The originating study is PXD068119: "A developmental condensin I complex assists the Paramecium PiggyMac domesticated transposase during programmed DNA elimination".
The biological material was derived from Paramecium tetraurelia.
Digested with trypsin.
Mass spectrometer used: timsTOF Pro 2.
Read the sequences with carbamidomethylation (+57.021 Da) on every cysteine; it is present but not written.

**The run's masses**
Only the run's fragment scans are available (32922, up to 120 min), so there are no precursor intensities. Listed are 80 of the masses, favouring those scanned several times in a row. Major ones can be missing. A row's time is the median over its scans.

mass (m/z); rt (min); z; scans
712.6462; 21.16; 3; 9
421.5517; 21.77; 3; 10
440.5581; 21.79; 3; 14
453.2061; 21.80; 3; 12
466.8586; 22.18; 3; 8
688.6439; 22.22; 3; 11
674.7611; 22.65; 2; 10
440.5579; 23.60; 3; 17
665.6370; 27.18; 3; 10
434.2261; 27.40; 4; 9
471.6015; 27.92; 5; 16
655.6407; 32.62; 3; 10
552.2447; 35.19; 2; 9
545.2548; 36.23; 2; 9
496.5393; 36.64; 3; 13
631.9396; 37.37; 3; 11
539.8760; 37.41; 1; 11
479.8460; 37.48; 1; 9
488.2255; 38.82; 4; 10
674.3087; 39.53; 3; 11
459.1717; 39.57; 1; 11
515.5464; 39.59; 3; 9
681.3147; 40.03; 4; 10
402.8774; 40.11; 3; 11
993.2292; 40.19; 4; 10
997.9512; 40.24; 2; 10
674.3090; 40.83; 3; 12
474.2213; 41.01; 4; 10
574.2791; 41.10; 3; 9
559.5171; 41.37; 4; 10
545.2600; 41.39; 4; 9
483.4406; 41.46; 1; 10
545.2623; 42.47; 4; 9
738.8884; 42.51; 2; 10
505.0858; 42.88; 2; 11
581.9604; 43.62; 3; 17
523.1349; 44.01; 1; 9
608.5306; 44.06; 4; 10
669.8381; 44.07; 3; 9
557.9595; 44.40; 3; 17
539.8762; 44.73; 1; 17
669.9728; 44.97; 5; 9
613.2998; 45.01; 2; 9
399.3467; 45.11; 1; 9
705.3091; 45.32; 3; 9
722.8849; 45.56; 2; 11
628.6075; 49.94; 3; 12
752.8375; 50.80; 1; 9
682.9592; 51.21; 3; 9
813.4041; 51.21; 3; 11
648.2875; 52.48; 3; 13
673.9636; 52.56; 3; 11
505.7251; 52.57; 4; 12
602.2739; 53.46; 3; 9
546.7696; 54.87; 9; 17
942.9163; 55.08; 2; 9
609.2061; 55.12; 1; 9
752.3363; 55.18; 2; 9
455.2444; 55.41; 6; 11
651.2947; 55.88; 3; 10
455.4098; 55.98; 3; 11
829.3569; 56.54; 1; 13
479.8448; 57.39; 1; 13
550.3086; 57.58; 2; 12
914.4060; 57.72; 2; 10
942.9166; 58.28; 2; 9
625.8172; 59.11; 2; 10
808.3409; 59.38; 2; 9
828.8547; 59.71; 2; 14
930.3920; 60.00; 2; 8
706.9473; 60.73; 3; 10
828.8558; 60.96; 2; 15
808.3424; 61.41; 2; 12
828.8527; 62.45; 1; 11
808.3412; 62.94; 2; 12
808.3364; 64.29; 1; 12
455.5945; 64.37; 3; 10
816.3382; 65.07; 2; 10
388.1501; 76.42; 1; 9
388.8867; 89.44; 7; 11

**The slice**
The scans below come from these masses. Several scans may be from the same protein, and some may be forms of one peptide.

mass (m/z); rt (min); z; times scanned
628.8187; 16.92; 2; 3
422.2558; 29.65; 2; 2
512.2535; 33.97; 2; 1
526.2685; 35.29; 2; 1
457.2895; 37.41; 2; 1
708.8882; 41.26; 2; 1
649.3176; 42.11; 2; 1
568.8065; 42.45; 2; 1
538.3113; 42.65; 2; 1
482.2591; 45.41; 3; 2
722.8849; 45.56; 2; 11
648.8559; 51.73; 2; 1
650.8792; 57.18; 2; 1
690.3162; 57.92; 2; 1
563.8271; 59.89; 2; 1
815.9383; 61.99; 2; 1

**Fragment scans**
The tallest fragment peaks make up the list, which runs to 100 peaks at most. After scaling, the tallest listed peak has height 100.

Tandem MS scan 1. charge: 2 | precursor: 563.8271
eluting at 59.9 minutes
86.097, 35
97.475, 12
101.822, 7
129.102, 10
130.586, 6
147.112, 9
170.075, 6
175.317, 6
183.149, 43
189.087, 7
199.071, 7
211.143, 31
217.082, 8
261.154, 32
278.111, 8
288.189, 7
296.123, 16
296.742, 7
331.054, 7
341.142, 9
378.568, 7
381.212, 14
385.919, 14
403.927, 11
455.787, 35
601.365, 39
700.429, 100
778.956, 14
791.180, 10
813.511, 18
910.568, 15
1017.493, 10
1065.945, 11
Best match: ESPLVNLLNK
Confidence in the match: near certain
Source protein: PiggyBac transposable element-derived protein domain-containing protein (GSPATT00016627001, A0DFJ7)
Assignments:
- y1, 147.112
- y2, 261.154
- y5, 601.365
- y6, 700.429
- y7, 813.511
- y8, 910.568
- y8^2, 455.787
- b2, 217.082
- y1-H2O, 129.102
- b2-H2O, 199.071
- b3-H2O, 296.123
- a2, 189.087
- internal-PL-CO, 183.149
- internal-PL, 211.143
- immonium L/I, 86.097

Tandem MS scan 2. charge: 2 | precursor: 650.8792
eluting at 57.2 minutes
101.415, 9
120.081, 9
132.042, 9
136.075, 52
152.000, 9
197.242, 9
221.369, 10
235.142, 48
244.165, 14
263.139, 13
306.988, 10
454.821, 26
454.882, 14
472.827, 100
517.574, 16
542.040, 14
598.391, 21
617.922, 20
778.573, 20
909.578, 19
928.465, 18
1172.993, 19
Best match: YVEPTIILQPK
Confidence in the match: very likely
Source protein: Aldehyde dehydrogenase (GSPATT00026034001, A0EEH1)
Assignments:
- y2, 244.165
- y5, 598.391
- y8, 909.578
- b2, 263.139
- a2, 235.142
- immonium Y, 136.075

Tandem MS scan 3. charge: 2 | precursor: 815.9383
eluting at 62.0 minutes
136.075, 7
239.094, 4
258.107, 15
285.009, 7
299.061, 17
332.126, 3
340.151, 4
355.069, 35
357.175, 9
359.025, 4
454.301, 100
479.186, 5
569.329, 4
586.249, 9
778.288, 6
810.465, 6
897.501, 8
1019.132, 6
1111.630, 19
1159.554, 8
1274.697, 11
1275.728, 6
Best match: QEVYTLSQIDPPIK
Confidence in the match: near certain
Source protein: PiggyBac transposable element-derived protein domain-containing protein (GSPATT00012475001, A0D1N4)
Assignments:
- y4, 454.301
- y5, 569.329
- y7, 810.465
- y8, 897.501
- y10, 1111.630
- y11, 1274.697
- b2, 258.107
- b3, 357.175
- b3-NH3, 340.151
- b10-H2O, 1159.554
- immonium Y, 136.075

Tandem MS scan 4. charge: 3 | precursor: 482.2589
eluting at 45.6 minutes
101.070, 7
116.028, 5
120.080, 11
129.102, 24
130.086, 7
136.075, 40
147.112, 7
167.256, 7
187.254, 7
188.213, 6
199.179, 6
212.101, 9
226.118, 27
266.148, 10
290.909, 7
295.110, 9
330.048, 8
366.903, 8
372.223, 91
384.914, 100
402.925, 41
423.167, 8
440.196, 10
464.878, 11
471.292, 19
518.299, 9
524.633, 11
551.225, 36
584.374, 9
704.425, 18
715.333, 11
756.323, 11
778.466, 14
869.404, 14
Best match: M[Oxidation]FQQPNVLVPQK
Confidence in the match: near certain
Source protein: PiggyBac transposable element-derived protein domain-containing protein (GSPATT00012475001, A0D1N4)
Assignments:
- y1, 147.112
- y3, 372.223
- y4, 471.292
- y5, 584.374
- b2, 295.110
- b3, 423.167
- b4, 551.225
- y1-H2O, 129.102
- y1-NH3, 130.086
- immonium Q, 101.070
- immonium F, 120.080

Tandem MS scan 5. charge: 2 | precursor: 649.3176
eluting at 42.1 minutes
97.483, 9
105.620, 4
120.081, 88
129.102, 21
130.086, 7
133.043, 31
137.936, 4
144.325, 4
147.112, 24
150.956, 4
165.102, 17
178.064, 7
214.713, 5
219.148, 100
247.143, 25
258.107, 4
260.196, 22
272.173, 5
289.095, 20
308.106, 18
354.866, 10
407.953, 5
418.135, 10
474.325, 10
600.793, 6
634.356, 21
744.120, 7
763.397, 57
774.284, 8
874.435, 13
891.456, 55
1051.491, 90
Best match: VFCQECTILK
Confidence in the match: near certain
Source protein: PiggyBac transposable element-derived protein domain-containing protein (GSPATT00016627001, A0DFJ7)
Assignments:
- y1, 147.112
- y2, 260.196
- y4, 474.325
- y5, 634.356
- y6, 763.397
- y7, 891.456
- y8, 1051.491
- b2, 247.143
- y1-H2O, 129.102
- y1-NH3, 130.086
- y7-NH3, 874.435
- a2, 219.148
- internal-QE, 258.107
- internal-CQ, 289.095
- internal-FC, 308.106
- internal-CQE, 418.135
- immonium F, 120.081
- immonium C(cam), 133.043

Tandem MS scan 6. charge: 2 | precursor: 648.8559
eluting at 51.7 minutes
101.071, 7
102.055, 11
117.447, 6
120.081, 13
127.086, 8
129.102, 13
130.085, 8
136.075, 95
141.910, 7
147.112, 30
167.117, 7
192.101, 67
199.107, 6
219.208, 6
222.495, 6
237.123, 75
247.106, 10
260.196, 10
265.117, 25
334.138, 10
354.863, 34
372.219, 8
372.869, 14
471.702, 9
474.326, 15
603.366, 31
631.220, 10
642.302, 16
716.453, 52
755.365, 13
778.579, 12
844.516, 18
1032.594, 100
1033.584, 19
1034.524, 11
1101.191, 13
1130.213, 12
Best match: YTSTQIETLIK
Confidence in the match: near certain
Source protein: Translation initiation factor IF2/IF5 domain-containing protein (GSPATT00025741001, A0EDN0)
Assignments:
- y1, 147.112
- y2, 260.196
- y4, 474.326
- y5, 603.366
- y6, 716.453
- y7, 844.516
- y9, 1032.594
- b2, 265.117
- y1-H2O, 129.102
- y1-NH3, 130.085
- b2-H2O, 247.106
- b3-H2O, 334.138
- a2, 237.123
- immonium Q, 101.071
- immonium E, 102.055
- immonium Y, 136.075

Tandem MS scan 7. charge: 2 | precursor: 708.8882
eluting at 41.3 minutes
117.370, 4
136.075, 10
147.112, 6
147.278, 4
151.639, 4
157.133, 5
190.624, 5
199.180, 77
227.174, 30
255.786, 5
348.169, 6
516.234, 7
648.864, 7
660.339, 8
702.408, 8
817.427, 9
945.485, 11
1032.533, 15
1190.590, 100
Best match: IISASQDLNQISK
Confidence in the match: near certain
Source protein: PiggyBac transposable element-derived protein domain-containing protein (GSPATT00016627001, A0DFJ7)
Assignments:
- y1, 147.112
- y6, 702.408
- y7, 817.427
- y8, 945.485
- y9, 1032.533
- y11, 1190.590
- b2, 227.174
- a2, 199.180

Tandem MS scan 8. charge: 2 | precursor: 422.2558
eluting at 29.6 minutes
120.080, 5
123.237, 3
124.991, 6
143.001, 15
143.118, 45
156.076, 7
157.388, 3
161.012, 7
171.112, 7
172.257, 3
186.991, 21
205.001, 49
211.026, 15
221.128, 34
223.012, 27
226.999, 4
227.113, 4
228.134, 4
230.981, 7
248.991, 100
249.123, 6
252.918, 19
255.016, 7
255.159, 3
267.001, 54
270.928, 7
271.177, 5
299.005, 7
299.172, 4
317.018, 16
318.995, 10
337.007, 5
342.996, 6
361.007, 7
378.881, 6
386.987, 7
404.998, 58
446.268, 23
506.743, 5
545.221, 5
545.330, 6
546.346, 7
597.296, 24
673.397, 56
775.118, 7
Best match: GIGAVGTIR
Confidence in the match: very likely
Source protein: PiggyBac transposable element-derived protein domain-containing protein (GSPATT00016627001, A0DFJ7)
Assignments:
- y4, 446.268
- y5, 545.330
- y7, 673.397
- b2, 171.112
- b3, 228.134
- b4, 299.172
- y2-NH3, 271.177
- a2, 143.118

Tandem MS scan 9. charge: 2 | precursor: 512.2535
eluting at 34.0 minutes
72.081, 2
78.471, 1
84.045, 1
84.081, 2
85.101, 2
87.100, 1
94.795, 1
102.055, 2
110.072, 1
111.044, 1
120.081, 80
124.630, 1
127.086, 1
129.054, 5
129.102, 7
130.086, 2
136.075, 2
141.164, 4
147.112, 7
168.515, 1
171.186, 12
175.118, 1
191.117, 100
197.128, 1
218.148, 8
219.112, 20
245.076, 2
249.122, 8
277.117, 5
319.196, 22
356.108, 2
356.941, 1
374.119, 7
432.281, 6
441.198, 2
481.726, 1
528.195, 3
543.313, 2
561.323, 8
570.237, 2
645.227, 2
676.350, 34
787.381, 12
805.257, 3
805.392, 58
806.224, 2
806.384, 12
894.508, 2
Best match: AFEDEITAK
Confidence in the match: near certain
Source protein: Peptidase M24 domain-containing protein (GSPATT00004441001, A0BCT0)
Assignments:
- y1, 147.112
- y2, 218.148
- y3, 319.196
- y4, 432.281
- y5, 561.323
- y6, 676.350
- y7, 805.392
- b2, 219.112
- y1-H2O, 129.102
- y1-NH3, 130.086
- y5-H2O, 543.313
- y7-H2O, 787.381
- a2, 191.117
- internal-ED, 245.076
- internal-FE-CO, 249.122
- internal-FE, 277.117
- internal-EDE-H2O, 356.108
- internal-EDE, 374.119
- immonium E-H2O, 84.045
- immonium K-NH3, 84.081
- immonium E, 102.055
- immonium F, 120.081

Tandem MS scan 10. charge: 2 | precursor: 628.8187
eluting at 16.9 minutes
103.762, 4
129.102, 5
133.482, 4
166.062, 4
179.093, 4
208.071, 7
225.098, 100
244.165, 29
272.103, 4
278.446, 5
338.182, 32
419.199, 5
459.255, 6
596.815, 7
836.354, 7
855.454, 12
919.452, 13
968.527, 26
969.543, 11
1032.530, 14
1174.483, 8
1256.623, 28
Best match: SHIEM[Oxidation]LASQPK
Confidence in the match: very likely
Source protein: PiggyBac transposable element-derived protein domain-containing protein (GSPATT00012475001, A0D1N4)
Assignments:
- y2, 244.165
- y4, 459.255
- y8, 919.452
- y9, 1032.530
- b2, 225.098
- b3, 338.182
- y1-H2O, 129.102
- y8-CH4SO, 855.454
- prec-CH4SO^2, 596.815
- prec, 1256.623

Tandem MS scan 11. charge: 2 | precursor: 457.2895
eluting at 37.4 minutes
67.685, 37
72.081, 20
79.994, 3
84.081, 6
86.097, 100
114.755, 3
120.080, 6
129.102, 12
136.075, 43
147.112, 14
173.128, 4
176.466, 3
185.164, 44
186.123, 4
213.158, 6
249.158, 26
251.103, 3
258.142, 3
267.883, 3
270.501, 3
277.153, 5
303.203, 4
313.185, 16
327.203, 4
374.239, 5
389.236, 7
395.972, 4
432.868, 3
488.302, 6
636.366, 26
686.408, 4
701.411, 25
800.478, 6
Best match: IVNVVLEK
Confidence in the match: near certain
Source protein: Peptidase M24 domain-containing protein (GSPATT00004441001, A0BCT0)
Assignments:
- y1, 147.112
- y3, 389.236
- y4, 488.302
- y6, 701.411
- y7, 800.478
- b2, 213.158
- b3, 327.203
- y1-H2O, 129.102
- y2-H2O, 258.142
- a2, 185.164
- internal-VNV, 313.185
- immonium V, 72.081
- immonium K-NH3, 84.081
- immonium L/I, 86.097

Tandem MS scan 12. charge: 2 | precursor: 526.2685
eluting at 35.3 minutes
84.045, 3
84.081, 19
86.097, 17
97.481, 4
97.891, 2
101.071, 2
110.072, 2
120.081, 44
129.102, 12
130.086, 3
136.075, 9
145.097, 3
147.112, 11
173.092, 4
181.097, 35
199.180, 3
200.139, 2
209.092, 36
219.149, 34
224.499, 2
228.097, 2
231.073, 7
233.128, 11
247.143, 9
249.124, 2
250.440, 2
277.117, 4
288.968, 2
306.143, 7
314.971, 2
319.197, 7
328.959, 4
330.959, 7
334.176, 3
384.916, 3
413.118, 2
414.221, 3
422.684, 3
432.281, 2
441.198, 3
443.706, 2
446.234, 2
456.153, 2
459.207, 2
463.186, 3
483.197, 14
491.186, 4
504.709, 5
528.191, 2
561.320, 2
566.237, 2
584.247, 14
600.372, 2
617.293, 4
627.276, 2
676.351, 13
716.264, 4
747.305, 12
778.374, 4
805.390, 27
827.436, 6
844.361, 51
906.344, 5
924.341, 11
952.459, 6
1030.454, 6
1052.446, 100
Best match: VFEDEITAK
Confidence in the match: near certain
Source protein: a variant or close relative of Peptidase M24 domain-containing protein (GSPATT00004441001, A0BCT0)
Assignments:
- y1, 147.112
- y3, 319.197
- y4, 432.281
- y5, 561.320
- y6, 676.351
- y7, 805.390
- y8, 952.459
- b2, 247.143
- y1-H2O, 129.102
- y1-NH3, 130.086
- y2-H2O, 200.139
- a2, 219.149
- internal-DEIT, 459.207
- immonium E-H2O, 84.045
- immonium K-NH3, 84.081
- immonium L/I, 86.097
- immonium F, 120.081

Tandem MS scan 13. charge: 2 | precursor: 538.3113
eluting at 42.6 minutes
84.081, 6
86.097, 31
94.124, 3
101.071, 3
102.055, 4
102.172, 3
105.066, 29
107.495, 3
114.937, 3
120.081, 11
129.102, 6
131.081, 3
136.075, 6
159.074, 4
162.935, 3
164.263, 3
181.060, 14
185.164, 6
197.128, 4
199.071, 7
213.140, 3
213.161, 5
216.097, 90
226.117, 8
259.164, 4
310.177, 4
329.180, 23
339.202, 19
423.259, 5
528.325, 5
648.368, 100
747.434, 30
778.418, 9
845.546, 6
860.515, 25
Best match: SQIVPQIYK
Confidence in the match: near certain
Source protein: PiggyBac transposable element-derived protein domain-containing protein (GSPATT00012475001, A0D1N4)
Assignments:
- y2, 310.177
- y3, 423.259
- y5, 648.368
- y6, 747.434
- y7, 860.515
- b2, 216.097
- b3, 329.180
- y1-H2O, 129.102
- b2-NH3, 199.071
- internal-VP, 197.128
- internal-PQ, 226.117
- internal-PQI, 339.202
- immonium K-NH3, 84.081
- immonium L/I, 86.097
- immonium Q, 101.071
- immonium Y, 136.075

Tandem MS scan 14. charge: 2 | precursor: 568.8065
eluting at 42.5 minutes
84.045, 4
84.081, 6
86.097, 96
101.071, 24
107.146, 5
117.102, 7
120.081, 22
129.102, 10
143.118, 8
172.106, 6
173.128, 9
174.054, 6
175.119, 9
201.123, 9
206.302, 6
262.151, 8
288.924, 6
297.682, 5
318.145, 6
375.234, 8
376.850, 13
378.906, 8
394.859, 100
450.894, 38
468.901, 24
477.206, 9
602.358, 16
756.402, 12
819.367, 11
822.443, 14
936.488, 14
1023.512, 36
Best match: LSNGYNILSR
Confidence in the match: near certain
Source protein: Chromosome undetermined scaffold_12, whole genome shotgun sequence (GSPATT00005171001, A0BPF5)
Assignments:
- y1, 175.119
- y2, 262.151
- y3, 375.234
- y5, 602.358
- y7, 822.443
- y8, 936.488
- y9, 1023.512
- b2, 201.123
- a2, 173.128
- immonium L/I, 86.097

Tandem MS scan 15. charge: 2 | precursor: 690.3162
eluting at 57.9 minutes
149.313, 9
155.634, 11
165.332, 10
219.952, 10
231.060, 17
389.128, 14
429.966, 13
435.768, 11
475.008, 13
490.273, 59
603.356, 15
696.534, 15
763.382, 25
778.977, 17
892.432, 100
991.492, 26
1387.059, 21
Best match: DDGTVECIPAFR
Confidence in the match: near certain
Source protein: glutamate dehydrogenase [NAD(P)(+)] (GSPATT00030062001, A0BLL2)
Assignments:
- y4, 490.273
- y5, 603.356
- y6, 763.382
- y7, 892.432
- y8, 991.492
- b2, 231.060
- b4, 389.128

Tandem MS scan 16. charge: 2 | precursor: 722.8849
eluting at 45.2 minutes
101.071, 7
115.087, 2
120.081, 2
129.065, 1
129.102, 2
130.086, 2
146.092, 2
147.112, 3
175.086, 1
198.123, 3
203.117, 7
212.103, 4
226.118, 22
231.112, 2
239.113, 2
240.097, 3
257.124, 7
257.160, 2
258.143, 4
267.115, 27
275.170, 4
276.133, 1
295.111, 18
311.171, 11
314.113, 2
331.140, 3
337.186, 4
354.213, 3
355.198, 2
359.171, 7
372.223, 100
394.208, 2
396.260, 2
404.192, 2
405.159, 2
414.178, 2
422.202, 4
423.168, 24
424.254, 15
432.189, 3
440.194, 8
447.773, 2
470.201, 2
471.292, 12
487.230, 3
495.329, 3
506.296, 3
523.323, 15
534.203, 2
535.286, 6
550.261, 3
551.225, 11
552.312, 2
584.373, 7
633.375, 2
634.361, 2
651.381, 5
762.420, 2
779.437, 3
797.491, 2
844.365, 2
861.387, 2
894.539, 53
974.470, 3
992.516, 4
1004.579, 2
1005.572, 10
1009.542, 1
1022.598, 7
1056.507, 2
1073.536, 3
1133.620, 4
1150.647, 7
Same neutral mass as scan 4, in a different charge state and at about the same time. Shared peaks include that scan's b2, b3, b4, y1, y3, y4 and y5.
Best match: M[Oxidation]FQQPNVLVPQK
Confidence in the match: near certain
Source protein: PiggyBac transposable element-derived protein domain-containing protein (GSPATT00012475001, A0D1N4)
Assignments:
- y1, 147.112
- y2, 275.170
- y3, 372.223
- y4, 471.292
- y5, 584.373
- y7, 797.491
- y8, 894.539
- y8^2, 447.773
- y9, 1022.598
- y10, 1150.647
- b2, 295.111
- b3, 423.168
- b4, 551.225
- b7, 861.387
- b8, 974.470
- b9, 1073.536
- y1-H2O, 129.102
- y1-NH3, 130.086
- y2-H2O, 257.160
- y2-NH3, 258.143
- y3-H2O, 354.213
- y3-NH3, 355.198
- y9-NH3, 1005.572
- y10-NH3, 1133.620
- b2-CH4SO, 231.112
- b3-CH4SO, 359.171
- b3-H2O, 405.159
- b4-CH4SO, 487.230
- b4-NH3, 534.203
- b7-NH3, 844.365
- b9-CH4SO, 1009.542
- b9-NH3, 1056.507
- a2, 267.115
- internal-QP-CO, 198.123
- internal-PN, 212.103
- internal-QP, 226.118
- internal-QQ, 257.124
- internal-FQ, 276.133
- internal-PNV, 311.171
- internal-FQQ, 404.192
- internal-PNVL, 424.254
- internal-PNVLV, 523.323
- immonium Q, 101.071
- immonium F, 120.081

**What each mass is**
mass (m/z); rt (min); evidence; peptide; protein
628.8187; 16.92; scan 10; SHIEM[Oxidation]LASQPK; PiggyBac transposable element-derived protein domain-containing protein (A0D1N4)
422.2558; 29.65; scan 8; GIGAVGTIR; PiggyBac transposable element-derived protein domain-containing protein (A0DFJ7)
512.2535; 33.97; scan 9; AFEDEITAK; Peptidase M24 domain-containing protein (A0BCT0)
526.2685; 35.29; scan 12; VFEDEITAK; a variant or close relative of Peptidase M24 domain-containing protein (A0BCT0)
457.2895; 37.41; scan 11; IVNVVLEK; Peptidase M24 domain-containing protein (A0BCT0)
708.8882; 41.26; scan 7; IISASQDLNQISK; PiggyBac transposable element-derived protein domain-containing protein (A0DFJ7)
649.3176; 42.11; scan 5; VFCQECTILK; PiggyBac transposable element-derived protein domain-containing protein (A0DFJ7)
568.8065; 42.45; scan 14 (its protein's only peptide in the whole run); LSNGYNILSR; Chromosome undetermined scaffold_12, whole genome shotgun sequence (A0BPF5) (rests on one peptide)
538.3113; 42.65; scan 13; SQIVPQIYK; PiggyBac transposable element-derived protein domain-containing protein (A0D1N4)
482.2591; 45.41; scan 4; M[Oxidation]FQQPNVLVPQK; PiggyBac transposable element-derived protein domain-containing protein (A0D1N4)
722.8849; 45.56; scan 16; M[Oxidation]FQQPNVLVPQK; PiggyBac transposable element-derived protein domain-containing protein (A0D1N4)
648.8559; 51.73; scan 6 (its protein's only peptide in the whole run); YTSTQIETLIK; Translation initiation factor IF2/IF5 domain-containing protein (A0EDN0) (rests on one peptide)
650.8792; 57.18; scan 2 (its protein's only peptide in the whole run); YVEPTIILQPK; Aldehyde dehydrogenase (A0EEH1) (rests on one peptide)
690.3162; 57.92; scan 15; DDGTVECIPAFR; glutamate dehydrogenase [NAD(P)(+)] (A0BLL2)
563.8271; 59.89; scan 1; ESPLVNLLNK; PiggyBac transposable element-derived protein domain-containing protein (A0DFJ7)
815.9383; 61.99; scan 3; QEVYTLSQIDPPIK; PiggyBac transposable element-derived protein domain-containing protein (A0D1N4)

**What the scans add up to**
- Scans 1, 5, 7 and 8: 4 peptides of PiggyBac transposable element-derived protein domain-containing protein (GSPATT00016627001, A0DFJ7). These scans cover residues 507-515, 721-730, 796-805 and 1037-1049 of its 1065 residues.
- Scans 3, 4, 10, 13 and 16: 4 peptides of PiggyBac transposable element-derived protein domain-containing protein (GSPATT00012475001, A0D1N4). These scans cover residues 916-926, 999-1010, 1016-1029 and 1052-1060 of its 1085 residues.
- Scans 9, 11 and 12: 3 peptides of Peptidase M24 domain-containing protein (GSPATT00004441001, A0BCT0) or of its close relatives.